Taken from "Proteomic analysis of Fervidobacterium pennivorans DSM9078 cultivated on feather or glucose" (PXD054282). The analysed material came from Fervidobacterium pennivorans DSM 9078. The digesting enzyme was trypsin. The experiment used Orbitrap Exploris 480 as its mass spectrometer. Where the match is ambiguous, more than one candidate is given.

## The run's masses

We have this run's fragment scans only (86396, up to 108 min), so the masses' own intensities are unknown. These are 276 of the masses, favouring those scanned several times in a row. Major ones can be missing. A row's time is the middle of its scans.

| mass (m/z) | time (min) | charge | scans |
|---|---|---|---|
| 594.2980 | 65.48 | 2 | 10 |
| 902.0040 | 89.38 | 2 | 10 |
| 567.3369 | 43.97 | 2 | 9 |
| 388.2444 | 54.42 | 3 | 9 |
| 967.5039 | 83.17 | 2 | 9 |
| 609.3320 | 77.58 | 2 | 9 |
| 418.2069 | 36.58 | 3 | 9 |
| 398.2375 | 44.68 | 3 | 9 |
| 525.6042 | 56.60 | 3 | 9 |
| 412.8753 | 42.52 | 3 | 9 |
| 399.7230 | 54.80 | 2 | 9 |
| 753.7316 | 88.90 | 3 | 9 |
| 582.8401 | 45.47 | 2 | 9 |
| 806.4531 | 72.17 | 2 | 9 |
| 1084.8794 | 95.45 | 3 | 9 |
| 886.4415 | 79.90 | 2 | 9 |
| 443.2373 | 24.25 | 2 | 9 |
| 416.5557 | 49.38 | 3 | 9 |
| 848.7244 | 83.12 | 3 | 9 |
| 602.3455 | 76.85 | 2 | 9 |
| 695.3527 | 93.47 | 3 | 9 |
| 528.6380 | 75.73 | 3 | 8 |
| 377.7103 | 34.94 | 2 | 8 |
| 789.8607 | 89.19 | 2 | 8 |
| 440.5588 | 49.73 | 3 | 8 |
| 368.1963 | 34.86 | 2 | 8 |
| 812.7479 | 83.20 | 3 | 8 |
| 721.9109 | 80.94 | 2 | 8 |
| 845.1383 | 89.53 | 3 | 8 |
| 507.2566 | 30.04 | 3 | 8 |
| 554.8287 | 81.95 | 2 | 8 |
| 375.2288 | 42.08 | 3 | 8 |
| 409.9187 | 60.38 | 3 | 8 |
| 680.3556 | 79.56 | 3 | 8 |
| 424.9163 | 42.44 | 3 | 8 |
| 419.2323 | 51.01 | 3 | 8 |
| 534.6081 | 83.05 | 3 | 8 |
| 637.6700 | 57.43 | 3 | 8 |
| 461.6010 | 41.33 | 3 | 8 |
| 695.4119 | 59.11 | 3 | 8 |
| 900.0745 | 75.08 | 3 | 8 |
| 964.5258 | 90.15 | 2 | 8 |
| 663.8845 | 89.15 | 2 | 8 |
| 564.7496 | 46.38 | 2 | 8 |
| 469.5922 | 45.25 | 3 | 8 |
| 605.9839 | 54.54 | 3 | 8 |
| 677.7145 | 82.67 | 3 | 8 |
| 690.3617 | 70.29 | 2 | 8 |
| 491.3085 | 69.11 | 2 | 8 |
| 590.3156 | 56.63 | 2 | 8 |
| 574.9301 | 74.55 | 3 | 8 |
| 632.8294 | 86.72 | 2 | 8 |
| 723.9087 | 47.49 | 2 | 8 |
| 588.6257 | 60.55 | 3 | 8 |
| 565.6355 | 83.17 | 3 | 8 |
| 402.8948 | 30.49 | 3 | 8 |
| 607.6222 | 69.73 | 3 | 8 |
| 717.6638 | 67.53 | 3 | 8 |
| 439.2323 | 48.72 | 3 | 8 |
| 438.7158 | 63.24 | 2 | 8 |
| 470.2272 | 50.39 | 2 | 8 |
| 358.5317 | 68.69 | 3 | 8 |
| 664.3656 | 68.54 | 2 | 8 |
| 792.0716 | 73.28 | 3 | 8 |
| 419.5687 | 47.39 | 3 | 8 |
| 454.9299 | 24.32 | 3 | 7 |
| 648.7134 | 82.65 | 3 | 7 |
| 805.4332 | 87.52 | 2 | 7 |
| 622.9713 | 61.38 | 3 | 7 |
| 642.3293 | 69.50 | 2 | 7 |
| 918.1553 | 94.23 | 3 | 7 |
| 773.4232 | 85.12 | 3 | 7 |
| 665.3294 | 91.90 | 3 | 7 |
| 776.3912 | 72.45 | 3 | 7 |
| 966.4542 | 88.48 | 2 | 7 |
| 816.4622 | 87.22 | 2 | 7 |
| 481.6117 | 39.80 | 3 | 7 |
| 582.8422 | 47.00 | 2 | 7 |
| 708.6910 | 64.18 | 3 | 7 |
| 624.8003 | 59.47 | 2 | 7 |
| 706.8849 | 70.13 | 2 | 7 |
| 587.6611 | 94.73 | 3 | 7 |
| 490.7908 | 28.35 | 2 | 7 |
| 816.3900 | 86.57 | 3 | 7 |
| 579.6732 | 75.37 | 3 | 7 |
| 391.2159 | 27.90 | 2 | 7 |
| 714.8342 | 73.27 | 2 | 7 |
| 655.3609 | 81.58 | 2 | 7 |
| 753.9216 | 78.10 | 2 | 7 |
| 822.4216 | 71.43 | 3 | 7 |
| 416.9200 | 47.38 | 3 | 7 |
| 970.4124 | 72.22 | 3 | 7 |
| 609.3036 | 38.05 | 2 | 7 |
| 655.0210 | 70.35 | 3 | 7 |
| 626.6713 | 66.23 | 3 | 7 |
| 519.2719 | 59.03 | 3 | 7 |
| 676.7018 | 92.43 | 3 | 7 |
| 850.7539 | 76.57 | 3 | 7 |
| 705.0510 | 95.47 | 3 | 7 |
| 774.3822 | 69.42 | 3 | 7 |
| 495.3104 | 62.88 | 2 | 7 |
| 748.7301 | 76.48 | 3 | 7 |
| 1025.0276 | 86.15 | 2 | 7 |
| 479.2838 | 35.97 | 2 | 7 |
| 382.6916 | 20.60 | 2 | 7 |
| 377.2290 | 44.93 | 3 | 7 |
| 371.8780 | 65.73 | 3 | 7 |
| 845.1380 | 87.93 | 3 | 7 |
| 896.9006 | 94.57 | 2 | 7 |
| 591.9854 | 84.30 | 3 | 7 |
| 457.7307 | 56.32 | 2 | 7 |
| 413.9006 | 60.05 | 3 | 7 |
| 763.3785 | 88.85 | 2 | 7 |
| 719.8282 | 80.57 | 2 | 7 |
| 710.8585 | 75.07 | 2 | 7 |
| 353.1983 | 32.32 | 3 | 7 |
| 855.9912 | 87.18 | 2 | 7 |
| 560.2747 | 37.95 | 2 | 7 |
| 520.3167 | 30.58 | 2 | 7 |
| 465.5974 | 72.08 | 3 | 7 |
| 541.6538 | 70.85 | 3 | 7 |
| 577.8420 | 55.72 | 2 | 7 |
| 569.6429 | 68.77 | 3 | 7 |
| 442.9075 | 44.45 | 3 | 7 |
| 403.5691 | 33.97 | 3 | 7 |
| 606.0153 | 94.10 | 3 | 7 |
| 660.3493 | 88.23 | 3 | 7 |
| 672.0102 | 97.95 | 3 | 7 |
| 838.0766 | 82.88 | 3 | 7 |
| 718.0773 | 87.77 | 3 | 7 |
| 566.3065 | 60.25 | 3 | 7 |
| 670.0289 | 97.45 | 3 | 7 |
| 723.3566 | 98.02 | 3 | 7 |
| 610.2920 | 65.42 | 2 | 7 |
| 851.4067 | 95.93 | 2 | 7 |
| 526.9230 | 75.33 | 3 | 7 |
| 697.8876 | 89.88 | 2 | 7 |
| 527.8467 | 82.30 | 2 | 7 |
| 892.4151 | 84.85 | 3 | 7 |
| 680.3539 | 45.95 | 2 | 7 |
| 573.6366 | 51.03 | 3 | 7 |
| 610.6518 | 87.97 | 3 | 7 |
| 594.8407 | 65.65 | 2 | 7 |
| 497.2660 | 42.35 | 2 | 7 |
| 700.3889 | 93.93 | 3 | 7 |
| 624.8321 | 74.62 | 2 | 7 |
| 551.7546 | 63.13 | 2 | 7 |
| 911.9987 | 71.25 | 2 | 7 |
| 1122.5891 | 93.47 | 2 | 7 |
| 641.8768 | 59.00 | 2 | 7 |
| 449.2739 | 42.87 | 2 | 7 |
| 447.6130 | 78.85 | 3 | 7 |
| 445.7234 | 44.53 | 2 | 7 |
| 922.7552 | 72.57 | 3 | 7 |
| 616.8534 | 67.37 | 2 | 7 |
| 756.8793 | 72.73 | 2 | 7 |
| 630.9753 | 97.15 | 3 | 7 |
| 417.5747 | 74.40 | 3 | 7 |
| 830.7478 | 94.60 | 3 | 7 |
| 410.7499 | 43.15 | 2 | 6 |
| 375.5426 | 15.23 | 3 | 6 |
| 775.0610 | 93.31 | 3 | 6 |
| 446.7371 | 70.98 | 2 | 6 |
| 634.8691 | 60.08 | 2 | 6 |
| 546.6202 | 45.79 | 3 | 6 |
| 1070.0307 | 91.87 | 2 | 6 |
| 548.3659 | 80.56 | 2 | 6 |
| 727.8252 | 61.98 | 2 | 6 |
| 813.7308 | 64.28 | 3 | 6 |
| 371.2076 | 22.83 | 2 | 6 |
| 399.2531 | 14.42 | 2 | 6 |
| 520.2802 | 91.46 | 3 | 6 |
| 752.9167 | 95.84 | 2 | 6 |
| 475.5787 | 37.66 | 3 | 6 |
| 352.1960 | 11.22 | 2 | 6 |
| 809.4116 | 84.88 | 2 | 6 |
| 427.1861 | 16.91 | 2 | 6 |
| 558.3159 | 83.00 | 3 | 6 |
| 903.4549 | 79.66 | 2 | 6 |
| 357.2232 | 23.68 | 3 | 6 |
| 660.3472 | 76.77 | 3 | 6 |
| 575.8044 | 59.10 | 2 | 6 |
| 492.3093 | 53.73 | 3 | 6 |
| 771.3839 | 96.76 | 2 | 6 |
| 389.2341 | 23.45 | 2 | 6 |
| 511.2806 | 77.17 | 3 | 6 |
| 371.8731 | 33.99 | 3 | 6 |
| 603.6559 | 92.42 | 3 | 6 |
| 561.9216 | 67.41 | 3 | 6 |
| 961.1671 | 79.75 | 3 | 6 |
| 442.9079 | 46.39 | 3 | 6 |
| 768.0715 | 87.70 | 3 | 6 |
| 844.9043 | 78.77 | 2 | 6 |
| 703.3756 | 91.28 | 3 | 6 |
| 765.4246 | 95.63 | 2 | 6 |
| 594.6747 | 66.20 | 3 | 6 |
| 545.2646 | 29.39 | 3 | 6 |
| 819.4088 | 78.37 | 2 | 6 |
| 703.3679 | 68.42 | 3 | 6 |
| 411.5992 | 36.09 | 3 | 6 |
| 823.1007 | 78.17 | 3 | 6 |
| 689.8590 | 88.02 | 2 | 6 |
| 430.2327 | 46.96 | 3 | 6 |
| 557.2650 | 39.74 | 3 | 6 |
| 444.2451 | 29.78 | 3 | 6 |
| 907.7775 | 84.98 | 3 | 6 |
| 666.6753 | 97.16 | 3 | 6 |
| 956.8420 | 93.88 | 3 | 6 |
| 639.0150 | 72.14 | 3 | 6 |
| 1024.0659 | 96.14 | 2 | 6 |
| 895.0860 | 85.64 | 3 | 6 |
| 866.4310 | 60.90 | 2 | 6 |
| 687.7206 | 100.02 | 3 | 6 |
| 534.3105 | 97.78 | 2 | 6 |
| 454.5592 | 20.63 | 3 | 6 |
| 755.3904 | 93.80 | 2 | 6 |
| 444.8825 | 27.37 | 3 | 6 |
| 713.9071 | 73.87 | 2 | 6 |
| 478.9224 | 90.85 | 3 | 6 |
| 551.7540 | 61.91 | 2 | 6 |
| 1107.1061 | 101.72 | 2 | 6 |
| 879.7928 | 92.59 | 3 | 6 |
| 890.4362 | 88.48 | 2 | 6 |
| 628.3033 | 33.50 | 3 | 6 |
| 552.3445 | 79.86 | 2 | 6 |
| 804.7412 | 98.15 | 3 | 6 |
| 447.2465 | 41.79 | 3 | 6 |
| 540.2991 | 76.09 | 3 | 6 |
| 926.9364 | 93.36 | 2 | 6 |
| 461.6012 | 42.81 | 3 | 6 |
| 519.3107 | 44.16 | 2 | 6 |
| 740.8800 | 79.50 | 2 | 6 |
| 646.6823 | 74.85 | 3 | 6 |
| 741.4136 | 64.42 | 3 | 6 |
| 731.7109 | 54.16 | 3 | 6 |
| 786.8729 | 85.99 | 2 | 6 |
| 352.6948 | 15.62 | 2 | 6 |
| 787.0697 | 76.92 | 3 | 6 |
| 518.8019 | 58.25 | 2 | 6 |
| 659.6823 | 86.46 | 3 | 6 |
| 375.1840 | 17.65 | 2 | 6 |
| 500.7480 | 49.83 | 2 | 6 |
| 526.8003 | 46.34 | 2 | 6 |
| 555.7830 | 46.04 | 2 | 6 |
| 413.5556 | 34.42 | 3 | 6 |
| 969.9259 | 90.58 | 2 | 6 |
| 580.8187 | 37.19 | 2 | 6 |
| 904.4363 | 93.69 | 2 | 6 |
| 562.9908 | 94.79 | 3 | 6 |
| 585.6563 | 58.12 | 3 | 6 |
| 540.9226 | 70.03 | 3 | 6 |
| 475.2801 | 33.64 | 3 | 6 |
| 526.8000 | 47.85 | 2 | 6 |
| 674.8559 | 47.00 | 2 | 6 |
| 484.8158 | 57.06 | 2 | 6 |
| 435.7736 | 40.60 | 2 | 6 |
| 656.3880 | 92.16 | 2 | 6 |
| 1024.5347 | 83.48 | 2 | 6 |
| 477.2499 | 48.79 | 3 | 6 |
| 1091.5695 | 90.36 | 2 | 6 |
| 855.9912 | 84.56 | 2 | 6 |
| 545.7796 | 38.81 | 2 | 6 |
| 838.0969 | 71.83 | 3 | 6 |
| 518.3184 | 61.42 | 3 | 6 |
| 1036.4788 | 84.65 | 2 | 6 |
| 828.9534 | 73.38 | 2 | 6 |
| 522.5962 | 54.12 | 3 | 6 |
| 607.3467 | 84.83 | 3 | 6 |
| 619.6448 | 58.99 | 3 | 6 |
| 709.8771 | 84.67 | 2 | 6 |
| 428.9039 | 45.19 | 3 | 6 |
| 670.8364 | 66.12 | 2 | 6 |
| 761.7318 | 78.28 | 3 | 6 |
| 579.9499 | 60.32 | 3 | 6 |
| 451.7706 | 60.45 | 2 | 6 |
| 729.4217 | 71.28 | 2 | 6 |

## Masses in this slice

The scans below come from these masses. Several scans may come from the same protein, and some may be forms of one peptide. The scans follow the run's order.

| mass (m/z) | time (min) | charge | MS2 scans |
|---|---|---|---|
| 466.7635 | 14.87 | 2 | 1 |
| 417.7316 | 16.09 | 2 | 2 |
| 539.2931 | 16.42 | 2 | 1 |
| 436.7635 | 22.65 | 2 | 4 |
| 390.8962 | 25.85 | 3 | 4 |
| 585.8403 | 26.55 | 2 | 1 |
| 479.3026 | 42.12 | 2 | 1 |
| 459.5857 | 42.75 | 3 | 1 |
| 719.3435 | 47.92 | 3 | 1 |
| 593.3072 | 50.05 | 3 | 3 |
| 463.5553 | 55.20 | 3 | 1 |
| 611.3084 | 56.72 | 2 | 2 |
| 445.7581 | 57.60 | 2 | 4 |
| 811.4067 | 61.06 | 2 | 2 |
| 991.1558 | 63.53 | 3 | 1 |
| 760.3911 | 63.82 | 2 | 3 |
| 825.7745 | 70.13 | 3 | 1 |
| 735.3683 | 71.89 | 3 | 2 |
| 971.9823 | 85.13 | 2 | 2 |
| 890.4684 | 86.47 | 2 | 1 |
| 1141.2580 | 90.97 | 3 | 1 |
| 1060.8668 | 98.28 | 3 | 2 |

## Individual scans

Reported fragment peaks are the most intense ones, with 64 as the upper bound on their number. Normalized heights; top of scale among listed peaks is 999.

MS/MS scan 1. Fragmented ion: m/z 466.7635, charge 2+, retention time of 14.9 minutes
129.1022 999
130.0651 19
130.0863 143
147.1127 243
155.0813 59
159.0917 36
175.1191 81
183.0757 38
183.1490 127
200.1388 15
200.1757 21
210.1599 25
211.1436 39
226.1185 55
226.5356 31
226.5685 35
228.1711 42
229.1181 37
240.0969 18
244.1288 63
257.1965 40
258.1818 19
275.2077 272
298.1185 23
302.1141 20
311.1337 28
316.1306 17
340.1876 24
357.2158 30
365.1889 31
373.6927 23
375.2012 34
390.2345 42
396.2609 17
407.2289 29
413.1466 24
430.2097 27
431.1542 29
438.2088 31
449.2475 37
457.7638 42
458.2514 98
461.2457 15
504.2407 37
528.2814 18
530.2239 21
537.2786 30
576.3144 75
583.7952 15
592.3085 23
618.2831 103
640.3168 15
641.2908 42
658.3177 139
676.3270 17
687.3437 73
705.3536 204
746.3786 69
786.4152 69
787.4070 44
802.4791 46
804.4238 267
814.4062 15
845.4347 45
Sequence: KVEWDKK [confident, 99%]
Ions assigned: 129.1022 (y1-H2O); 130.0863 (y1-NH3); 147.1127 (y1); 159.0917 (imm. W); 200.1757 (a2); 210.1599 (b2-H2O); 211.1436 (b2-NH3); 228.1711 (b2); 229.1181 (int VE); 244.1288 (int DK); 257.1965 (y2-H2O); 258.1818 (y2-NH3); 275.2077 (y2); 298.1185 (int EW-H2O); 302.1141 (int WD); 316.1306 (int EW); 340.1876 (b3-NH3); 357.2158 (b3); 390.2345 (y3); 413.1466 (int EWD-H2O); 430.2097 (int WDK); 431.1542 (int EWD); 458.2514 (parent-NH3 2+); 530.2239 (int VEWD); 576.3144 (y4); 641.2908 (b5-NH3); 658.3177 (b5); 687.3437 (y5-H2O); 705.3536 (y5); 786.4152 (b6); 804.4238 (y6)

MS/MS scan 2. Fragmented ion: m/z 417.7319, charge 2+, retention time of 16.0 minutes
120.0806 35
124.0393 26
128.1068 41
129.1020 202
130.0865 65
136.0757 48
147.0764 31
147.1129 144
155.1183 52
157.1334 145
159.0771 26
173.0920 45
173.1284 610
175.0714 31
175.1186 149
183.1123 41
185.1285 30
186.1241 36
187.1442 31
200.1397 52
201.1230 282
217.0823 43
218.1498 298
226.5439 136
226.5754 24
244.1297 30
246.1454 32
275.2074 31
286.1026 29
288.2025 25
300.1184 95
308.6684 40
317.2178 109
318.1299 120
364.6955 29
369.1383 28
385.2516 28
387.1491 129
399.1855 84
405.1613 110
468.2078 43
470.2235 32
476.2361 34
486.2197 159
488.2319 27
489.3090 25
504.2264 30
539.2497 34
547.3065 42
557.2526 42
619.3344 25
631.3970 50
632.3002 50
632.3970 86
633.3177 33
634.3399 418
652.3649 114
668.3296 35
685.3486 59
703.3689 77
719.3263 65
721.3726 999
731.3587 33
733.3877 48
Sequence: ISSETVAK [fairly confident, 90%]
Ions assigned: 129.1020 (y1-H2O); 130.0865 (y1-NH3); 147.0764 (int SS-CO); 147.1129 (y1); 173.1284 (a2); 175.0714 (int SS); 183.1123 (b2-H2O); 200.1397 (y2-H2O); 201.1230 (b2); 217.0823 (int SE); 218.1498 (y2); 300.1184 (int SET-H2O); 308.6684 (y6-H2O 2+); 317.2178 (y3); 318.1299 (int SET); 399.1855 (b4-H2O); 405.1613 (int SSET); 547.3065 (y5); 634.3399 (y6); 721.3726 (y7)

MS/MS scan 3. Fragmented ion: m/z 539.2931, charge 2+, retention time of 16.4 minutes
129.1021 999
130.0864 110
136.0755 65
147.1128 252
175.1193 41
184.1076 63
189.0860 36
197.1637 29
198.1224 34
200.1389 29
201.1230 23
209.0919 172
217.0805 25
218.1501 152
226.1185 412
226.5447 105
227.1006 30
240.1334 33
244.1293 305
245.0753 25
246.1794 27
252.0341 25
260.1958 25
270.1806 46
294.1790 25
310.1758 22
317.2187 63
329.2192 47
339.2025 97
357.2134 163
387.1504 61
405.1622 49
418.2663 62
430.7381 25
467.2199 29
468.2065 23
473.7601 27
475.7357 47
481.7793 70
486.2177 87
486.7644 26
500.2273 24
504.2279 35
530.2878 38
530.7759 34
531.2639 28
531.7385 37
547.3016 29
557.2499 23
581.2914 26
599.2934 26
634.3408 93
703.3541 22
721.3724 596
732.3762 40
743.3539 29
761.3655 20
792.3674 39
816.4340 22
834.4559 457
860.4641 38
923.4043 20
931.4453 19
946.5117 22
Against scan 2, this peptide measures about 243.12 Da heavier. Shared peaks include scan 2's y1, y2, y3, y6 and y7.
Sequence: DKISSETVAK [confident, 99%]
Ions assigned: 129.1021 (y1-H2O); 130.0864 (y1-NH3); 147.1128 (y1); 189.0860 (int SE-CO); 200.1389 (y2-H2O); 201.1230 (y2-NH3); 217.0805 (int SE); 218.1501 (y2); 226.1185 (b2-H2O); 227.1006 (b2-NH3); 244.1293 (b2); 317.2187 (y3); 329.2192 (a3); 339.2025 (b3-H2O); 357.2134 (b3); 405.1622 (int SSET); 418.2663 (y4); 481.7793 (y9 2+); 530.2878 (parent-H2O 2+); 530.7759 (parent-NH3 2+); 634.3408 (y6); 721.3724 (y7); 743.3539 (b7-H2O); 761.3655 (b7); 834.4559 (y8)

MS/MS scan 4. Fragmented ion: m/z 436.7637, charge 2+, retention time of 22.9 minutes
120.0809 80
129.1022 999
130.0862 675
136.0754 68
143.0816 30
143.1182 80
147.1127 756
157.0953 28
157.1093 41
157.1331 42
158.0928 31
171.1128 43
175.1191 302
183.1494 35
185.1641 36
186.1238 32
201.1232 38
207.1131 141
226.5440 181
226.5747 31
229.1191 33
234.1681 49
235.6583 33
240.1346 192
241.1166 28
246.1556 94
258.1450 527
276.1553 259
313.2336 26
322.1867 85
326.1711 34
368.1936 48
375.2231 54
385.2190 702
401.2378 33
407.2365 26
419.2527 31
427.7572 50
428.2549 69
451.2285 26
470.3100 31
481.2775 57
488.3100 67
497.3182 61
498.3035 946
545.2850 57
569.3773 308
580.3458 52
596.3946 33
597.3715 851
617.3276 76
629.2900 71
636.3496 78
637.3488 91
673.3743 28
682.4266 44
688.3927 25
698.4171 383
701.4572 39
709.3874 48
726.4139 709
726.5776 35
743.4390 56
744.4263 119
Sequence: RLDIVEK [tentative, 50%]; else RIDLVEK [tentative, 50%]
These differ only by I and L, which have the same mass.
Ions assigned (best match): 129.1022 (y1-H2O); 130.0862 (y1-NH3); 147.1127 (y1); 201.1232 (int LD-CO); 229.1191 (int LD); 258.1450 (y2-H2O); 276.1553 (y2); 368.1936 (b3-NH3); 375.2231 (y3); 385.2190 (b3); 427.7572 (parent-H2O 2+); 428.2549 (parent-NH3 2+); 470.3100 (a4); 481.2775 (b4-NH3); 488.3100 (y4); 498.3035 (b4); 569.3773 (a5); 580.3458 (b5-NH3); 597.3715 (b5); 698.4171 (a6); 709.3874 (b6-NH3); 726.4139 (b6)

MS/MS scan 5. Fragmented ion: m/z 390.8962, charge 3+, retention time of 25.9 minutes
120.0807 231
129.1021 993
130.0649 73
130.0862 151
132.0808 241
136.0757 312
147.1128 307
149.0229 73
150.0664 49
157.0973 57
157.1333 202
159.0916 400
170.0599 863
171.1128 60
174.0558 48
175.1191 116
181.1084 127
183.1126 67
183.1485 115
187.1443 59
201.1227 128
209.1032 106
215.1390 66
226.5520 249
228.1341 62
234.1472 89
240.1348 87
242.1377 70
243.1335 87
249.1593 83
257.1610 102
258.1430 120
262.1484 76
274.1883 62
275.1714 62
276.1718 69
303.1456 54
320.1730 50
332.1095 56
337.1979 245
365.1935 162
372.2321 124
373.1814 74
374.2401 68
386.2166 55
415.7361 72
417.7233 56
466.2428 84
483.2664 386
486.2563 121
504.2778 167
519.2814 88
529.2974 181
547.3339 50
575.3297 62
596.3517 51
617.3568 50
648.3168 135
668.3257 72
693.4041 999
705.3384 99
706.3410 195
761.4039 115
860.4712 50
Sequence: IGVAHPLPPNR [confident, 99%]
Ions assigned: 171.1128 (b2); 175.1191 (y1); 228.1341 (int GVA); 242.1377 (y4 2+); 365.1935 (int GVAH); 386.2166 (y3); 415.7361 (y7 2+); 466.2428 (y4-NH3); 483.2664 (y4); 529.2974 (y10 2+); 547.3339 (a6); 575.3297 (b6); 596.3517 (y5); 693.4041 (y6)
Another precursor seems to contribute: ALEVIEKEDK, charge 3, m/z 391.88; its peaks: 147.1128 (y1); 519.2814 (y4); 648.3168 (y5); 761.4039 (y6); 860.4712 (y7)

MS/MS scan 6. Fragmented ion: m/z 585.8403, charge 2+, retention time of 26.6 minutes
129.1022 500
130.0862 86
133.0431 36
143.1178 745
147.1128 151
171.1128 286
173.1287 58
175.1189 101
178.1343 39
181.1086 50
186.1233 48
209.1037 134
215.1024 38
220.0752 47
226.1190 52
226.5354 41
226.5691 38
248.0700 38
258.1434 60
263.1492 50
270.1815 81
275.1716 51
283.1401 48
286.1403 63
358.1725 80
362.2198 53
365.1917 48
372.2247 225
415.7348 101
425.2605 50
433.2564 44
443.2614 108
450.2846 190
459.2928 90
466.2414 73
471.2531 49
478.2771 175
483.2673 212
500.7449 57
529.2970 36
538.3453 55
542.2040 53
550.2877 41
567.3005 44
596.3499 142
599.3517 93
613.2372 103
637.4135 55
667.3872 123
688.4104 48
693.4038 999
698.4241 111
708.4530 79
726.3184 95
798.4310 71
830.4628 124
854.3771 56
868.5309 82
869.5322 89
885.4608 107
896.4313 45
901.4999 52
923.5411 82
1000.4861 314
The same neutral mass as scan 5, in a different charge state. The peaks in common include that scan's b2, y1, y4, y5, y6, y7 2+ and y10 2+.
Sequence: IGVAHPLPPNR [confident, 99%]
Ions assigned: 143.1178 (a2); 171.1128 (b2); 175.1189 (y1); 181.1086 (int AH-CO); 209.1037 (int AH); 270.1815 (b3); 365.1917 (int GVAH); 415.7348 (y7 2+); 450.2846 (a5); 466.2414 (y4-NH3); 478.2771 (b5); 483.2673 (y4); 529.2970 (y10 2+); 596.3499 (y5); 688.4104 (b7); 693.4038 (y6); 830.4628 (y7); 901.4999 (y8)
Another precursor seems to contribute: AVDSMAHALQK, charge 2, m/z 585.80; its peaks: 147.1128 (y1); 275.1716 (y2); 286.1403 (b3); 459.2928 (y4); 667.3872 (y6); 798.4310 (y7); 885.4608 (y8); 896.4313 (b9); 1000.4861 (y9)

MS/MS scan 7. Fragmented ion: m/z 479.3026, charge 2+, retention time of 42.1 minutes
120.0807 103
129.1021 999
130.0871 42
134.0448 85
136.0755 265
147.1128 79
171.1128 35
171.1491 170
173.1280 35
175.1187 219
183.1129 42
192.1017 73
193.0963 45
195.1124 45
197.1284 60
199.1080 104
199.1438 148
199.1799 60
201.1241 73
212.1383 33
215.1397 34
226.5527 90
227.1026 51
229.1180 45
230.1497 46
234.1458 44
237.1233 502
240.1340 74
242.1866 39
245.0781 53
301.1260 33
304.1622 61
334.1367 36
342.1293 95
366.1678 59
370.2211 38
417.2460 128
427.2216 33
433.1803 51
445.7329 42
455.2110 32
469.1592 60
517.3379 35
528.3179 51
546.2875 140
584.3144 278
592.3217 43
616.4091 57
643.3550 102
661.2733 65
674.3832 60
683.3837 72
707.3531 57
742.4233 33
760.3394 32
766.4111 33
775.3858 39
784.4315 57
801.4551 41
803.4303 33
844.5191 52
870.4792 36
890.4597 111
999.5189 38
Sequence: LDIVEKLK [fairly confident, 90%]
Ions assigned: 129.1021 (y1-H2O); 130.0871 (y1-NH3); 147.1128 (y1); 201.1241 (a2); 229.1180 (b2); 242.1866 (y2-H2O); 517.3379 (y4); 616.4091 (y5); 844.5191 (y7)

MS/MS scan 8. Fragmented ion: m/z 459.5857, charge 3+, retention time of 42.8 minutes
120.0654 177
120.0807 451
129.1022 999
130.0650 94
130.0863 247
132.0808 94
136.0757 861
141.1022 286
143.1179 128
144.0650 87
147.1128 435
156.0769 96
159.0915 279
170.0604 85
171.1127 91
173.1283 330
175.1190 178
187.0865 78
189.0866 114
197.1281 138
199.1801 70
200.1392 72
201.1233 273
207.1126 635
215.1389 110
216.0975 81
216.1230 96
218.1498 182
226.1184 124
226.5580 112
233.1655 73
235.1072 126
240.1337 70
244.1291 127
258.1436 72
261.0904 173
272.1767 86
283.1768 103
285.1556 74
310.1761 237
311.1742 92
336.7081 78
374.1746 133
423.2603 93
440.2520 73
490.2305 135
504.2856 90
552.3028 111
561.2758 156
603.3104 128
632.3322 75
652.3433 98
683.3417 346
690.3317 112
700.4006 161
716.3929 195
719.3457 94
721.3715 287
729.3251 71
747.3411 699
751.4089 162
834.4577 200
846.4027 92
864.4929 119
Relative to scan 3, this peptide measures about 299.16 Da heavier. The peaks in common include scan 3's y1, y2, y7 and y8.
Sequence: LWDKISSETVAK [fairly confident, 90%]
Ions assigned: 129.1022 (y1-H2O); 130.0863 (y1-NH3); 147.1128 (y1); 159.0915 (imm. W); 200.1392 (y2-H2O); 201.1233 (y2-NH3); 218.1498 (y2); 272.1767 (a2); 632.3322 (y11 2+); 721.3715 (y7); 834.4577 (y8)

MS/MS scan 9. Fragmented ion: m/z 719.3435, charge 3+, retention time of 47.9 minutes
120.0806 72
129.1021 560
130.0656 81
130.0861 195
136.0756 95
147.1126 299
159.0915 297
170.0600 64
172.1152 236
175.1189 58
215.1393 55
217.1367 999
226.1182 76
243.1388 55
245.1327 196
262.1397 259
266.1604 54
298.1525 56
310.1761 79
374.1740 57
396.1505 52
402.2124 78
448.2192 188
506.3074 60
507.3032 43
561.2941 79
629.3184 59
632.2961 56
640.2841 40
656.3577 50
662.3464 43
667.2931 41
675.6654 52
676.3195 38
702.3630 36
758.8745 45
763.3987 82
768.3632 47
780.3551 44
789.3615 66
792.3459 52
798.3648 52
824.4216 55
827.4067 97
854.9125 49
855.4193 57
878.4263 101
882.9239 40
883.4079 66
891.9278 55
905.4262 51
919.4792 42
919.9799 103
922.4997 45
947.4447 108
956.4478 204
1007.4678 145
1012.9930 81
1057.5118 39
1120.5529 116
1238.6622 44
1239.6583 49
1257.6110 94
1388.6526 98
Sequence: MIEEHKMHLEDTTLWDK [confident, 99%]
Ions assigned: 129.1021 (y1-H2O); 130.0861 (y1-NH3); 147.1126 (y1); 159.0915 (imm. W); 215.1393 (int TL); 217.1367 (a2); 245.1327 (b2); 262.1397 (y2); 266.1604 (int HK); 374.1740 (b3); 396.1505 (int EEH); 448.2192 (y3); 662.3464 (y5); 675.6654 (y16 3+); 758.8745 (y12 2+); 763.3987 (y6); 768.3632 (b6); 789.3615 (b13-H2O 2+); 798.3648 (b13 2+); 827.4067 (y13 2+); 854.9125 (b14 2+); 855.4193 (b14 2+ isotope); 878.4263 (y7); 882.9239 (y14-H2O 2+); 883.4079 (y14-NH3 2+); 891.9278 (y14 2+); 947.4447 (y15-H2O 2+); 956.4478 (y15 2+); 1007.4678 (y8); 1012.9930 (y16 2+); 1120.5529 (y9); 1257.6110 (y10); 1388.6526 (y11)

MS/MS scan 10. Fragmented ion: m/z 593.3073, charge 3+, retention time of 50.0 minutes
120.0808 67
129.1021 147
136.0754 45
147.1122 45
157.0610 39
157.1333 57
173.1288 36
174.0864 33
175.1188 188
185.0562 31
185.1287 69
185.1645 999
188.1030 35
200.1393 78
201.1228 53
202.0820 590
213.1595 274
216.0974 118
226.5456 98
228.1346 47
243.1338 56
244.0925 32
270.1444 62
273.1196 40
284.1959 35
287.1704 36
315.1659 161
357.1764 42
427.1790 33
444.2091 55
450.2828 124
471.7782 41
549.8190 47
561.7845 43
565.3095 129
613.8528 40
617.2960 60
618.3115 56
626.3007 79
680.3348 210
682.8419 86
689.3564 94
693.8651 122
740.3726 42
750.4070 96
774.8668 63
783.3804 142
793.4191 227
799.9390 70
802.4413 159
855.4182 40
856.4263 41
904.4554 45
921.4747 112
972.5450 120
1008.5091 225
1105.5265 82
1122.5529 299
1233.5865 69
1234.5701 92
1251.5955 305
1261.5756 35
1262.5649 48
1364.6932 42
Sequence: VISNIENSQLDDFKR [confident, 99%]
Ions assigned: 120.0808 (imm. F); 173.1288 (int IS-CO); 174.0864 (int SN-CO); 175.1188 (y1); 185.1645 (a2); 188.1030 (int SQ-CO); 200.1393 (int NI-CO); 201.1228 (int IS); 202.0820 (int SN); 213.1595 (b2); 216.0974 (int SQ); 228.1346 (int NI); 243.1338 (int IE); 244.0925 (int EN); 315.1659 (int ISN); 357.1764 (int NIE); 444.2091 (int SNIE); 450.2828 (y3); 561.7845 (y9 2+); 565.3095 (y4); 617.2960 (y10-H2O 2+); 626.3007 (y10 2+); 680.3348 (y5); 682.8419 (y11 2+); 774.8668 (y13-NH3 2+); 783.3804 (y13 2+); 793.4191 (y6); 904.4554 (y7-NH3); 921.4747 (y7); 1008.5091 (y8); 1105.5265 (y9-NH3); 1122.5529 (y9); 1233.5865 (y10-H2O); 1234.5701 (y10-NH3); 1251.5955 (y10)

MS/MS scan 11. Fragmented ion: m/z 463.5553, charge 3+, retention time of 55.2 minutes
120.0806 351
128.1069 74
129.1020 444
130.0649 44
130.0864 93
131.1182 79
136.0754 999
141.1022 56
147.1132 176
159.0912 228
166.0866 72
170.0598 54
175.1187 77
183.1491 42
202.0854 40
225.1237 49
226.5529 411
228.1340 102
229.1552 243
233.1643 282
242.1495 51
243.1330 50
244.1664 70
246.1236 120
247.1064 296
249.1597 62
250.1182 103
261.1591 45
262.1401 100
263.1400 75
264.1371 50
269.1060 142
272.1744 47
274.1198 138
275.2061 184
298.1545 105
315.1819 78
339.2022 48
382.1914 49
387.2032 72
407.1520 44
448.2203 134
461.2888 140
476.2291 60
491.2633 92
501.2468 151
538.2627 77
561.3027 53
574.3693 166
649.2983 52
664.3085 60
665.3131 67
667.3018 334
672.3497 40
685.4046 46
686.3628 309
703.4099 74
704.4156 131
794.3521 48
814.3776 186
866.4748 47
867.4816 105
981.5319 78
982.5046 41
Relative to scan 9, this peptide measures about 767.36 Da lighter. Shared peaks include that scan's y1, y2 and y3.
Sequence: MHLEDTTLWDK [fairly confident, 90%]
Ions assigned: 129.1020 (y1-H2O); 130.0864 (y1-NH3); 147.1132 (y1); 159.0912 (imm. W); 262.1401 (y2); 269.1060 (b2); 382.1914 (b3); 448.2203 (y3); 561.3027 (y4)

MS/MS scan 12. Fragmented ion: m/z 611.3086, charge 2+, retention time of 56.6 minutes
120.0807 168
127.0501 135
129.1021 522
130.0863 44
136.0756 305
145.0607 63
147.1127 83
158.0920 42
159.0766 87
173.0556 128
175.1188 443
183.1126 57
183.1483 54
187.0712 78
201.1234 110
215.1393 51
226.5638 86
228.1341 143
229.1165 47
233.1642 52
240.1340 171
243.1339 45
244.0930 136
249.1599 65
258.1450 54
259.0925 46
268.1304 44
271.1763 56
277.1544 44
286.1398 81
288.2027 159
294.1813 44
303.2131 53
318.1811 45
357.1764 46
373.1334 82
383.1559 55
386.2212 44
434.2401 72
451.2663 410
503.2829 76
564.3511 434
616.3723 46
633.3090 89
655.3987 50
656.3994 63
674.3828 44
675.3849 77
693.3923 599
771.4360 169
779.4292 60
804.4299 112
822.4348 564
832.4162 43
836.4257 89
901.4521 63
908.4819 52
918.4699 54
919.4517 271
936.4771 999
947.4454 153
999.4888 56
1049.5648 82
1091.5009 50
Sequence: GDINEEIYLR [confident, 99%]
Ions assigned: 136.0756 (imm. Y); 145.0607 (a2); 158.0920 (y1-NH3); 173.0556 (b2); 175.1188 (y1); 201.1234 (int DI-CO); 215.1393 (int EI-CO); 228.1341 (int IN); 229.1165 (int DI); 243.1339 (int EI); 244.0930 (int NE); 249.1599 (int IY-CO); 258.1450 (a3); 259.0925 (int EE); 268.1304 (b3-H2O); 271.1763 (y2-NH3); 277.1544 (int IY); 286.1398 (b3); 288.2027 (y2); 357.1764 (int INE); 373.1334 (int NEE); 383.1559 (b4-NH3); 434.2401 (y3-NH3); 451.2663 (y3); 564.3511 (y4); 675.3849 (y5-H2O); 693.3923 (y5); 804.4299 (y6-H2O); 822.4348 (y6); 918.4699 (y7-H2O); 919.4517 (y7-NH3); 936.4771 (y7); 1049.5648 (y8)

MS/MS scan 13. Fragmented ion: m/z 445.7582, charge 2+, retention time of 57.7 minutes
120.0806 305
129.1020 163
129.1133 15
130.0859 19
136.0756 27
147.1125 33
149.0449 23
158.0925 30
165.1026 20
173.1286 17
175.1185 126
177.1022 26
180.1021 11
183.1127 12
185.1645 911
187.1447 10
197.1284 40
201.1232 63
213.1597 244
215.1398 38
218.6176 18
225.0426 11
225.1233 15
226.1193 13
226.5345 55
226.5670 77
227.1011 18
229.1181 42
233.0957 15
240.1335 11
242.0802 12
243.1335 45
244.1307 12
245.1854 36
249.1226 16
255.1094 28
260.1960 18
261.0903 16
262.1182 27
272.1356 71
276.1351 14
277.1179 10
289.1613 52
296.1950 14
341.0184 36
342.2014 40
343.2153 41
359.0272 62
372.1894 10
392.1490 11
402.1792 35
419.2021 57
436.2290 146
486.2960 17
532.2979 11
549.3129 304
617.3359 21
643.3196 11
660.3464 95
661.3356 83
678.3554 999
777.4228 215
Sequence: LVELFNR [confident, 99%]
Ions assigned: 120.0806 (imm. F); 129.1133 (imm. R); 158.0925 (y1-NH3); 175.1185 (y1); 185.1645 (a2); 201.1232 (int VE-CO); 213.1597 (b2); 215.1398 (int EL-CO); 225.1233 (int EL-H2O); 229.1181 (int VE); 243.1335 (int EL); 262.1182 (int FN); 272.1356 (y2-NH3); 289.1613 (y2); 342.2014 (b3); 419.2021 (y3-NH3); 436.2290 (y3); 549.3129 (y4); 660.3464 (y5-H2O); 678.3554 (y5); 777.4228 (y6)

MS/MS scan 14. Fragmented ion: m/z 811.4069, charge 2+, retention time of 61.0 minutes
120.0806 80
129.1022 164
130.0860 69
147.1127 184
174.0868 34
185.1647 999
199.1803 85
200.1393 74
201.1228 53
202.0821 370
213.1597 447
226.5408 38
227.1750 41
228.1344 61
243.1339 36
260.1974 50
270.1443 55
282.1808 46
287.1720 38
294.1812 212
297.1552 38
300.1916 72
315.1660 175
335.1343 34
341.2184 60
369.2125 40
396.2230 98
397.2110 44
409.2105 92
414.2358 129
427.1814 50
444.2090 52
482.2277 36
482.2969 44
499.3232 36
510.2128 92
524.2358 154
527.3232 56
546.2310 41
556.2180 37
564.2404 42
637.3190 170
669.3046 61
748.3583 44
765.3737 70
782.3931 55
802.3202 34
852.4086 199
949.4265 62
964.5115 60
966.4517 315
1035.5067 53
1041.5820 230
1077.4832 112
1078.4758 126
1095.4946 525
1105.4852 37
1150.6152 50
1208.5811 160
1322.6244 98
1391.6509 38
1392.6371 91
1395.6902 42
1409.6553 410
Relative to scan 10, the neutral mass is about 156.10 Da lighter. The peaks in common include scan 10's b2. Shifted by that mass: that scan's y3 to 294.1812 (y2 here), y4 to 409.2105 (y3 here), y5 to 524.2358 (y4 here), y6 to 637.3190 (y5 here), y7 to 765.3737 (y6 here).
Sequence: VISNIENSQLDDFK [confident, 99%]
Ions assigned: 120.0806 (imm. F); 129.1022 (y1-H2O); 130.0860 (y1-NH3); 147.1127 (y1); 174.0868 (int SN-CO); 185.1647 (a2); 200.1393 (int NI-CO); 201.1228 (int IS); 202.0821 (int SN); 213.1597 (b2); 228.1344 (int NI); 243.1339 (int IE); 282.1808 (b3-H2O); 294.1812 (y2); 297.1552 (int ISN-H2O); 300.1916 (b3); 315.1660 (int ISN); 396.2230 (b4-H2O); 397.2110 (b4-NH3); 409.2105 (y3); 414.2358 (b4); 444.2090 (int SNIE); 499.3232 (a5); 524.2358 (y4); 527.3232 (b5); 637.3190 (y5); 748.3583 (y6-NH3); 765.3737 (y6); 852.4086 (y7); 949.4265 (y8-NH3); 966.4517 (y8); 1077.4832 (y9-H2O); 1078.4758 (y9-NH3); 1095.4946 (y9); 1208.5811 (y10); 1322.6244 (y11); 1391.6509 (y12-H2O); 1392.6371 (y12-NH3); 1409.6553 (y12)

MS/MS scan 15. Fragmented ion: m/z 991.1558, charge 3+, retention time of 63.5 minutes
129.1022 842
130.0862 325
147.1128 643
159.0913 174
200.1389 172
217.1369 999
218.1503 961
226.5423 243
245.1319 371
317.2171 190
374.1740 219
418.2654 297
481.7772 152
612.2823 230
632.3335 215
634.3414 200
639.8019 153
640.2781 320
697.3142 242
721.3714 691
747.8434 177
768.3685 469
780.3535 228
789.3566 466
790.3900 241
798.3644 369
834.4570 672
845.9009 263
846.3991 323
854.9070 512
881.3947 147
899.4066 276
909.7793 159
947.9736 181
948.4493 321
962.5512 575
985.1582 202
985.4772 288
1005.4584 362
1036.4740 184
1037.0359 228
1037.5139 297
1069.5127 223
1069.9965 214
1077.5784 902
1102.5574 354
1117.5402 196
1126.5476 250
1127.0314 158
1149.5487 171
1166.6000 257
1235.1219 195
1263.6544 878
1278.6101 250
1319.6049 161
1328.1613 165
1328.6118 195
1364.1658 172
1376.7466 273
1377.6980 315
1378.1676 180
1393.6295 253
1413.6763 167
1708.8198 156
Relative to scan 9, the neutral mass is about 815.44 Da heavier. The peaks in common include that scan's b2, b3, b6, b13 2+, b14 2+ and y1. Shifted by that mass, divided by the ion's charge: scan 9's y2 to 1077.5784 (y10 here), y3 to 1263.6544 (y11 here), y12 2+ to 1166.6000 (y20 2+ here), y13 2+ to 1235.1219 (y21 2+ here), y15 2+ to 1364.1658 (y23 2+ here).
Sequence: MIEEHKMHLEDTTLWDKISSETVAK [confident, 99%]
Ions assigned: 129.1022 (y1-H2O); 130.0862 (y1-NH3); 147.1128 (y1); 159.0913 (imm. W); 200.1389 (y2-H2O); 217.1369 (a2); 218.1503 (y2); 245.1319 (b2); 317.2171 (y3); 374.1740 (b3); 418.2654 (y4); 481.7772 (y9 2+); 612.2823 (a5); 632.3335 (y11 2+); 634.3414 (y6); 639.8019 (b10 2+); 640.2781 (b5); 697.3142 (b11 2+); 721.3714 (y7); 747.8434 (b12 2+); 768.3685 (b6); 789.3566 (b13-H2O 2+); 798.3644 (b13 2+); 834.4570 (y8); 845.9009 (b14-H2O 2+); 846.3991 (b14-NH3 2+); 854.9070 (b14 2+); 881.3947 (b7-H2O); 899.4066 (b7); 909.7793 (y23 3+); 962.5512 (y9); 985.1582 (parent-H2O 3+); 985.4772 (parent-NH3 3+); 1005.4584 (b16 2+); 1036.4740 (b8); 1037.0359 (y18 2+); 1069.5127 (b17 2+); 1077.5784 (y10); 1102.5574 (y19 2+); 1117.5402 (b18-NH3 2+); 1149.5487 (b9); 1166.6000 (y20 2+); 1235.1219 (y21 2+); 1263.6544 (y11); 1278.6101 (b10); 1319.6049 (b22-NH3 2+); 1364.1658 (y23 2+); 1376.7466 (y12); 1393.6295 (b11); 1708.8198 (b14)

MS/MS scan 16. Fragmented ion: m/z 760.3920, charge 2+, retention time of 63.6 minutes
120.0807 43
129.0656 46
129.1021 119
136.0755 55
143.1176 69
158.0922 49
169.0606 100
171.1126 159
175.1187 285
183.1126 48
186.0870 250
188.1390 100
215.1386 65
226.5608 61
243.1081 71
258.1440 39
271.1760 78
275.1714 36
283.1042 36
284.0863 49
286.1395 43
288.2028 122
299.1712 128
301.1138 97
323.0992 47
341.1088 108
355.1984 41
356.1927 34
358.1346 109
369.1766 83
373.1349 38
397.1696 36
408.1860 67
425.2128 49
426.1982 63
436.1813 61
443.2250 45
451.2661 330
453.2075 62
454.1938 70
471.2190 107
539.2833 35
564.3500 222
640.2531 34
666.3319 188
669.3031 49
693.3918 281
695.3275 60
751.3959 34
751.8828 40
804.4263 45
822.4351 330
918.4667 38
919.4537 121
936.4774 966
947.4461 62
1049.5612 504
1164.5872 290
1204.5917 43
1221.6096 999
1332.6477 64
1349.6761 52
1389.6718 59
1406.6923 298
Compared with scan 12, the neutral mass is about 298.17 Da heavier. Recurring here: scan 12's y1, y2, y3, y4, y5, y6, y7 and y8. Shifted by that mass: scan 12's b2 to 471.2190 (b5 here).
Sequence: IGQGDINEEIYLR [confident, 99%]
Ions assigned: 136.0755 (imm. Y); 143.1176 (a2); 158.0922 (y1-NH3); 171.1126 (b2); 175.1187 (y1); 186.0870 (int GQ); 243.1081 (int GQG); 271.1760 (a3); 286.1395 (int GDI); 288.2028 (y2); 299.1712 (b3); 301.1138 (int QGD); 356.1927 (b4); 358.1346 (int GQGD); 373.1349 (int NEE); 443.2250 (a5); 451.2661 (y3); 453.2075 (b5-H2O); 454.1938 (b5-NH3); 471.2190 (b5); 564.3500 (y4); 666.3319 (y11-H2O 2+); 693.3918 (y5); 751.8828 (parent-NH3 2+); 804.4263 (y6-H2O); 822.4351 (y6); 918.4667 (y7-H2O); 919.4537 (y7-NH3); 936.4774 (y7); 1049.5612 (y8); 1164.5872 (y9); 1204.5917 (y10-NH3); 1221.6096 (y10); 1332.6477 (y11-NH3); 1349.6761 (y11); 1389.6718 (y12-NH3); 1406.6923 (y12)

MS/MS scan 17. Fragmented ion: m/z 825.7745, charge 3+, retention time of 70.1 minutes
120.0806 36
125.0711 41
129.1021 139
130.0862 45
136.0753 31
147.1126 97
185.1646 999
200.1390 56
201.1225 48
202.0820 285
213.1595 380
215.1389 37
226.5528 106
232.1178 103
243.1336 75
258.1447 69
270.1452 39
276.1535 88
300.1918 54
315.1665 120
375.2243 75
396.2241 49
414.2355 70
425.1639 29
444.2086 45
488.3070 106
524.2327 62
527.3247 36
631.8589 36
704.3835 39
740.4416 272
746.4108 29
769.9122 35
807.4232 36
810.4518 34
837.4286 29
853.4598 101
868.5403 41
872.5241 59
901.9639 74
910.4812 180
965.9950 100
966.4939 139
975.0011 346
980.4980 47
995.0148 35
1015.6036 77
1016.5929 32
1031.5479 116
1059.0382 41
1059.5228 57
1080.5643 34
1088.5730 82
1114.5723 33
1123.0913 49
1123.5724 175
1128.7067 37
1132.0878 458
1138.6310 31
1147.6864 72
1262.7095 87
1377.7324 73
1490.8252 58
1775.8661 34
Against scan 10, this peptide measures about 697.40 Da heavier. The peaks in common include that scan's b2. Moved by the same mass: scan 10's y1 to 872.5241 (y7 here), y3 to 1147.6864 (y9 here), y4 to 1262.7095 (y10 here), y5 to 1377.7324 (y11 here), y6 to 1490.8252 (y12 here).
Sequence: VISNIENSQLDDFKRLDIVEK [confident, 99%]
Ions assigned: 120.0806 (imm. F); 129.1021 (y1-H2O); 130.0862 (y1-NH3); 147.1126 (y1); 185.1646 (a2); 201.1225 (int IS); 202.0820 (int SN); 213.1595 (b2); 215.1389 (int IE-CO); 243.1336 (int IE); 258.1447 (y2-H2O); 276.1535 (y2); 300.1918 (b3); 315.1665 (int ISN); 375.2243 (y3); 396.2241 (b4-H2O); 414.2355 (b4); 444.2086 (int SNIE); 488.3070 (y4); 527.3247 (b5); 631.8589 (y10 2+); 853.4598 (y14 2+); 872.5241 (y7); 901.9639 (y15-NH3 2+); 910.4812 (y15 2+); 965.9950 (y16-H2O 2+); 966.4939 (y16-NH3 2+); 975.0011 (y16 2+); 1031.5479 (y17 2+); 1080.5643 (b10-H2O); 1088.5730 (y18 2+); 1123.5724 (y19-NH3 2+); 1132.0878 (y19 2+); 1147.6864 (y9); 1262.7095 (y10); 1377.7324 (y11); 1490.8252 (y12)

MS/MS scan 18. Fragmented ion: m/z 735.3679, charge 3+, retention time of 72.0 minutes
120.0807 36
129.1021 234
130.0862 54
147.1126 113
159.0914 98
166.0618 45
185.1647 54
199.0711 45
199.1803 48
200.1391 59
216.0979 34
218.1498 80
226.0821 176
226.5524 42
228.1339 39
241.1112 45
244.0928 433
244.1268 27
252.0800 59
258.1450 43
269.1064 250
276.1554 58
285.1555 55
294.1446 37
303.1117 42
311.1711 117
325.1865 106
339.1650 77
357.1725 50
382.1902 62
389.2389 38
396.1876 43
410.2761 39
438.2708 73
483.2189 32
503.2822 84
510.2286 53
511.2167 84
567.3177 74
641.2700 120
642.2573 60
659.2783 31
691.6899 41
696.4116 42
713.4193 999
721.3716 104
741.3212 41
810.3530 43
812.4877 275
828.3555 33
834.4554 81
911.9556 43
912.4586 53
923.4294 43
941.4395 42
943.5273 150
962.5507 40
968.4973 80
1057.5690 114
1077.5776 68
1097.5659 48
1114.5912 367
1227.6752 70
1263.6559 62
Relative to scan 15, the neutral mass is about 767.36 Da lighter. Recurring here: that scan's y1, y2, y7, y8, y9, y10 and y11. Shifted by that mass: scan 15's b8 to 269.1064 (b2 here), b9 to 382.1902 (b3 here), b14 to 941.4395 (b8 here).
Sequence: MHLEDTTLWDKISSETVAK [confident, 99%]
Ions assigned: 129.1021 (y1-H2O); 130.0862 (y1-NH3); 147.1126 (y1); 159.0914 (imm. W); 200.1391 (y2-H2O); 218.1498 (y2); 241.1112 (a2); 269.1064 (b2); 382.1902 (b3); 691.6899 (y18 3+); 721.3716 (y7); 828.3555 (b7); 834.4554 (y8); 911.9556 (y16 2+); 912.4586 (y16 2+ isotope); 923.4294 (b8-H2O); 941.4395 (b8); 962.5507 (y9); 968.4973 (y17 2+); 1077.5776 (y10); 1263.6559 (y11)

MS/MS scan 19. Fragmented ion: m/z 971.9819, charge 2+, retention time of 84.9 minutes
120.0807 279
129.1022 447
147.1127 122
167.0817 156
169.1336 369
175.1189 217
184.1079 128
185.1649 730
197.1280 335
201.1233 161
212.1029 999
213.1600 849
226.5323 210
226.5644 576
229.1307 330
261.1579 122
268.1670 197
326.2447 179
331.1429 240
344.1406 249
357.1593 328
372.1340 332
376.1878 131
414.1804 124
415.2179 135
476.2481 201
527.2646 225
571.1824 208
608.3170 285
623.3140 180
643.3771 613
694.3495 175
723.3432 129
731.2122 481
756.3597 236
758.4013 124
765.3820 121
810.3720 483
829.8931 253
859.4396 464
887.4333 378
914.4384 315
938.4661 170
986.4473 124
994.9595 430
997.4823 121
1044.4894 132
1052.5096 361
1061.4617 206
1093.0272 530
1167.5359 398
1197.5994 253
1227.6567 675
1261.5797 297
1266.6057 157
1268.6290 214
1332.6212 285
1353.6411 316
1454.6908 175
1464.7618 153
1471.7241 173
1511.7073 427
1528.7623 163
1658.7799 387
Sequence: VLSDPVASLM[Oxidation]GYAFGGTNK [confident, 99%]
Ions assigned: 120.0807 (imm. F); 129.1022 (y1-H2O); 147.1127 (y1); 185.1649 (a2); 213.1600 (b2); 261.1579 (y2); 268.1670 (int PVA); 415.2179 (b4); 476.2481 (y5); 623.3140 (y6); 694.3495 (y7); 756.3597 (y15-NH3 2+); 914.4384 (y9); 1061.4617 (y10); 1261.5797 (y12); 1268.6290 (y13-CH4SO); 1332.6212 (y13); 1511.7073 (y15-NH3); 1528.7623 (y15)

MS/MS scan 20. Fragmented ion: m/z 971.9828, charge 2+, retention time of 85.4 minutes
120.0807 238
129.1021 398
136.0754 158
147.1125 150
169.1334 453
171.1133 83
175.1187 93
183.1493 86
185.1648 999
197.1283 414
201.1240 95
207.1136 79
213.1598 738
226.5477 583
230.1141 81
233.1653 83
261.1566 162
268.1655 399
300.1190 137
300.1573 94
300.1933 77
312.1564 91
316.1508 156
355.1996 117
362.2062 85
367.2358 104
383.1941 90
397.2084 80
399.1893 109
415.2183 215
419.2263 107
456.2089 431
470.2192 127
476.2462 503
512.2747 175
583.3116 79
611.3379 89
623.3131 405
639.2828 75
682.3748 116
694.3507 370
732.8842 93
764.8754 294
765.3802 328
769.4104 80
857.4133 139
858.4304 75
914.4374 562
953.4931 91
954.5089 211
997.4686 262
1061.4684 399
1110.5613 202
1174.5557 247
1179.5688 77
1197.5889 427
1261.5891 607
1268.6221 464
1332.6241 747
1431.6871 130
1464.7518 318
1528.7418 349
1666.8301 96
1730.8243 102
Same precursor as scan 19. The peaks in common include that scan's y5, y6, y7, y9, y10, y12, y13 and y15.
Sequence: VLSDPVASLM[Oxidation]GYAFGGTNK [confident, 99%]
Ions assigned: 120.0807 (imm. F); 129.1021 (y1-H2O); 136.0754 (imm. Y); 147.1125 (y1); 169.1334 (int PV-CO); 171.1133 (int VA); 185.1648 (a2); 197.1283 (int PV); 201.1240 (int LS); 213.1598 (b2); 261.1566 (y2); 268.1655 (int PVA); 300.1190 (int SDP); 300.1933 (b3); 312.1564 (int DPV); 316.1508 (int LSD); 355.1996 (int PVAS); 362.2062 (y3); 383.1941 (int DPVA); 397.2084 (b4-H2O); 399.1893 (int SDPV); 415.2183 (b4); 419.2263 (y4); 476.2462 (y5); 512.2747 (b5); 611.3379 (b6); 623.3131 (y6); 682.3748 (b7); 694.3507 (y7); 764.8754 (y15 2+); 765.3802 (y15 2+ isotope); 769.4104 (b8); 857.4133 (y8); 914.4374 (y9); 997.4686 (y10-CH4SO); 1061.4684 (y10); 1110.5613 (y11-CH4SO); 1174.5557 (y11); 1197.5889 (y12-CH4SO); 1261.5891 (y12); 1268.6221 (y13-CH4SO); 1332.6241 (y13); 1431.6871 (y14); 1464.7518 (y15-CH4SO); 1528.7418 (y15); 1730.8243 (y17)

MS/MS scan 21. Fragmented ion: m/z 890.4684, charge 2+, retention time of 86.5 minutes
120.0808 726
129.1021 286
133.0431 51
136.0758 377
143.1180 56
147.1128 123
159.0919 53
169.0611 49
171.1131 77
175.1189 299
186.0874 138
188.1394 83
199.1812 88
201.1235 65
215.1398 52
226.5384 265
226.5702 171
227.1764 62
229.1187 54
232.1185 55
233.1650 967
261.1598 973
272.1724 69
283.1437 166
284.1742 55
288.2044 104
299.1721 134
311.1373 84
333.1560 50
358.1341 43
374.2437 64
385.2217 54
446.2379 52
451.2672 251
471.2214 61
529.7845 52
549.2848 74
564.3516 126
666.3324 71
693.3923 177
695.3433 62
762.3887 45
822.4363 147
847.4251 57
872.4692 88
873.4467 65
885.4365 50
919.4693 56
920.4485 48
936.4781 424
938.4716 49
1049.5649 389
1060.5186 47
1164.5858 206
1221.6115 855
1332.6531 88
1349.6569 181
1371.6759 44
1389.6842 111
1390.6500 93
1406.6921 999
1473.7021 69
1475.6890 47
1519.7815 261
Against scan 16, this peptide measures about 260.15 Da heavier. The peaks in common include that scan's y4, y5, y6, y7, y8, y9, y10 and y12.
Sequence: FLIGQGDINEEIYLR [confident, 99%]
Ions assigned: 120.0808 (imm. F); 136.0758 (imm. Y); 143.1180 (int IG-CO); 171.1131 (int IG); 175.1189 (y1); 186.0874 (int GQ); 199.1812 (int LI-CO); 201.1235 (int DI-CO); 227.1764 (int LI); 229.1187 (int DI); 233.1650 (a2); 261.1598 (b2); 288.2044 (y2); 299.1721 (int IGQ); 358.1341 (int GQGD); 374.2437 (b3); 451.2672 (y3); 564.3516 (y4); 666.3324 (y11-H2O 2+); 693.3923 (y5); 695.3433 (y12-NH3 2+); 822.4363 (y6); 936.4781 (y7); 1049.5649 (y8); 1164.5858 (y9); 1221.6115 (y10); 1332.6531 (y11-NH3); 1406.6921 (y12); 1519.7815 (y13)

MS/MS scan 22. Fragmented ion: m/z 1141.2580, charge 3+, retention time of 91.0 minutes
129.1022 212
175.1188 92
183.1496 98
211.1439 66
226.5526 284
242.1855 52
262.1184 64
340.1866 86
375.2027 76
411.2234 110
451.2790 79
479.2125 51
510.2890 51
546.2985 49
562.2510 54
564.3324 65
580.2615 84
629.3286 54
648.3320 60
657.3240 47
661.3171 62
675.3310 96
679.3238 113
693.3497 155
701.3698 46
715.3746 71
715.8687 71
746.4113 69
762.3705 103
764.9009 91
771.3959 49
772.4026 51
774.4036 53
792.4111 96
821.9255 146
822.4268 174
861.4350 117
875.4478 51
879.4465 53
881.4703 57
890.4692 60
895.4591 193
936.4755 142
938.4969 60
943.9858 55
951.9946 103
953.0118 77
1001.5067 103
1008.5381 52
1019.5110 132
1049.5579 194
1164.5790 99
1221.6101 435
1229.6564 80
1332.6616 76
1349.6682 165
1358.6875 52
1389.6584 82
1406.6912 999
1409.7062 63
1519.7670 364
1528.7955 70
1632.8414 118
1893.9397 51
Compared with scan 21, this peptide measures about 1641.83 Da heavier. Shared peaks include that scan's y1, y6, y7, y8, y9, y10, y12 and y13.
Sequence: LKNYENKEPIEAVNFLIGQGDINEEIYLR [confident, 99%]
Ions assigned: 175.1188 (y1); 183.1496 (int PI-CO); 211.1439 (int PI); 242.1855 (b2); 262.1184 (int NF); 340.1866 (int EPI); 375.2027 (int NFL); 411.2234 (int PIEA); 510.2890 (int PIEAV); 648.3320 (b5); 675.3310 (y11 2+); 715.3746 (b12 2+); 762.3705 (b6); 764.9009 (b13 2+); 821.9255 (b14 2+); 822.4268 (y6); 881.4703 (y15-H2O 2+); 890.4692 (b7); 895.4591 (b15 2+); 936.4755 (y7); 938.4969 (y16-H2O 2+); 951.9946 (b16 2+); 1001.5067 (b8-H2O); 1008.5381 (b17 2+); 1019.5110 (b8); 1049.5579 (y8); 1164.5790 (y9); 1221.6101 (y10); 1229.6564 (b10); 1332.6616 (y11-NH3); 1349.6682 (y11); 1358.6875 (b11); 1389.6584 (y12-NH3); 1406.6912 (y12); 1519.7670 (y13); 1528.7955 (b13); 1632.8414 (y14); 1893.9397 (y16)

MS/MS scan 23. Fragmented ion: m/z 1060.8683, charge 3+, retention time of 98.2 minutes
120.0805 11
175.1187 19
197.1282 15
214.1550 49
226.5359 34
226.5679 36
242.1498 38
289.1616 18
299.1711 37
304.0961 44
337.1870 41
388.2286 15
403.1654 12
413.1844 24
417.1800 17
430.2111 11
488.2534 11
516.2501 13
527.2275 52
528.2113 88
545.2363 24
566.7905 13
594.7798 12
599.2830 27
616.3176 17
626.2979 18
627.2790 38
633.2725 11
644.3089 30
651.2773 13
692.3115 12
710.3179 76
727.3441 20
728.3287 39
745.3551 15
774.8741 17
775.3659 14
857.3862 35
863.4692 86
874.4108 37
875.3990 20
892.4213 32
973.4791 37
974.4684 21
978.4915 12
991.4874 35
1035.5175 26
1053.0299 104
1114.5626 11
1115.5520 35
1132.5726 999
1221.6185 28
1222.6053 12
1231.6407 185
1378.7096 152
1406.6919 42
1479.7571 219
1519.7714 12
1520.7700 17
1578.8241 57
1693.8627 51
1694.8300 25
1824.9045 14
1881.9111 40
Relative to scan 22, this peptide measures about 241.17 Da lighter. Recurring here: scan 22's y1, y10, y12 and y13. Moved by the same mass, divided by the ion's charge: that scan's b12 2+ to 594.7798 (b10 2+ here), b13 2+ to 644.3089 (b11 2+ here), b15 2+ to 774.8741 (b13 2+ here).
Sequence: NYENKEPIEAVNFLIGQGDINEEIYLR [fairly confident, 90%]
Ions assigned: 120.0805 (imm. F); 175.1187 (y1); 594.7798 (b10 2+); 644.3089 (b11 2+); 774.8741 (b13 2+); 857.3862 (b7-H2O); 875.3990 (b7); 1114.5626 (b20-NH3 2+); 1221.6185 (y10); 1378.7096 (y24-H2O 2+); 1406.6919 (y12); 1519.7714 (y13); 1520.7700 (y13 isotope)

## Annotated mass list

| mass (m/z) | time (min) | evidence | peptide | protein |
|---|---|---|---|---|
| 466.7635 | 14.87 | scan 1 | KVEWDKK | ABC-type dipeptide/oligopeptide/nickel transport system, permease component (H9UDD6) |
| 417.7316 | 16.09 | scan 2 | ISSETVAK | ABC-type dipeptide/oligopeptide/nickel transport system, permease component (H9UDD6) |
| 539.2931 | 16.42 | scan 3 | DKISSETVAK | ABC-type dipeptide/oligopeptide/nickel transport system, permease component (H9UDD6) |
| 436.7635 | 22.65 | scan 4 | RLDIVEK (I or L uncertain) | ABC-type dipeptide/oligopeptide/nickel transport system, permease component (H9UDD6) |
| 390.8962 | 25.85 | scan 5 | IGVAHPLPPNR | ABC-type dipeptide/oligopeptide/nickel transport system, permease component (H9UDD6) |
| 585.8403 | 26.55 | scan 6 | IGVAHPLPPNR | ABC-type dipeptide/oligopeptide/nickel transport system, permease component (H9UDD6) |
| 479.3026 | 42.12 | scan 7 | LDIVEKLK | ABC-type dipeptide/oligopeptide/nickel transport system, permease component (H9UDD6) |
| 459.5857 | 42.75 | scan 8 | LWDKISSETVAK | ABC-type dipeptide/oligopeptide/nickel transport system, permease component (H9UDD6) |
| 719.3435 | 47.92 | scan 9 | MIEEHKMHLEDTTLWDK | ABC-type dipeptide/oligopeptide/nickel transport system, permease component (H9UDD6) |
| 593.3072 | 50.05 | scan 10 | VISNIENSQLDDFKR | ABC-type dipeptide/oligopeptide/nickel transport system, permease component (H9UDD6) |
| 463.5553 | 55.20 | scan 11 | MHLEDTTLWDK | ABC-type dipeptide/oligopeptide/nickel transport system, permease component (H9UDD6) |
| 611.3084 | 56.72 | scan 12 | GDINEEIYLR | ABC-type dipeptide/oligopeptide/nickel transport system, permease component (H9UDD6) |
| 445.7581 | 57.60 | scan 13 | LVELFNR | ABC-type dipeptide/oligopeptide/nickel transport system, permease component (H9UDD6) |
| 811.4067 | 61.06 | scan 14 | VISNIENSQLDDFK | ABC-type dipeptide/oligopeptide/nickel transport system, permease component (H9UDD6) |
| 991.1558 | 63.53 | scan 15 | MIEEHKMHLEDTTLWDKISSETVAK | ABC-type dipeptide/oligopeptide/nickel transport system, permease component (H9UDD6) |
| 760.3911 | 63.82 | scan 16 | IGQGDINEEIYLR | ABC-type dipeptide/oligopeptide/nickel transport system, permease component (H9UDD6) |
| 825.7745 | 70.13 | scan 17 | VISNIENSQLDDFKRLDIVEK | ABC-type dipeptide/oligopeptide/nickel transport system, permease component (H9UDD6) |
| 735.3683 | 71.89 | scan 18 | MHLEDTTLWDKISSETVAK | ABC-type dipeptide/oligopeptide/nickel transport system, permease component (H9UDD6) |
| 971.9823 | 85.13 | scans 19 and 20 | VLSDPVASLM[Oxidation]GYAFGGTNK | ABC-type dipeptide/oligopeptide/nickel transport system, permease component (H9UDD6) |
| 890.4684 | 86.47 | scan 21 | FLIGQGDINEEIYLR | ABC-type dipeptide/oligopeptide/nickel transport system, permease component (H9UDD6) |
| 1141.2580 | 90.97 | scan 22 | LKNYENKEPIEAVNFLIGQGDINEEIYLR | ABC-type dipeptide/oligopeptide/nickel transport system, permease component (H9UDD6) |
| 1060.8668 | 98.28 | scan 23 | NYENKEPIEAVNFLIGQGDINEEIYLR | ABC-type dipeptide/oligopeptide/nickel transport system, permease component (H9UDD6) |

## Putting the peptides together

- Scans 1, 2, 3, 4, 5, 6, 7, 8, 9, 10, 11, 12, 13, 14, 15, 16, 17, 18, 19, 20, 21, 22 and 23: 21 peptides of ABC-type dipeptide/oligopeptide/nickel transport system, permease component (Ferpe_1460, H9UDD6). These scans cover residues 462-480, 484-558, 563-569, 575-581 and 588-598 of its 828 residues.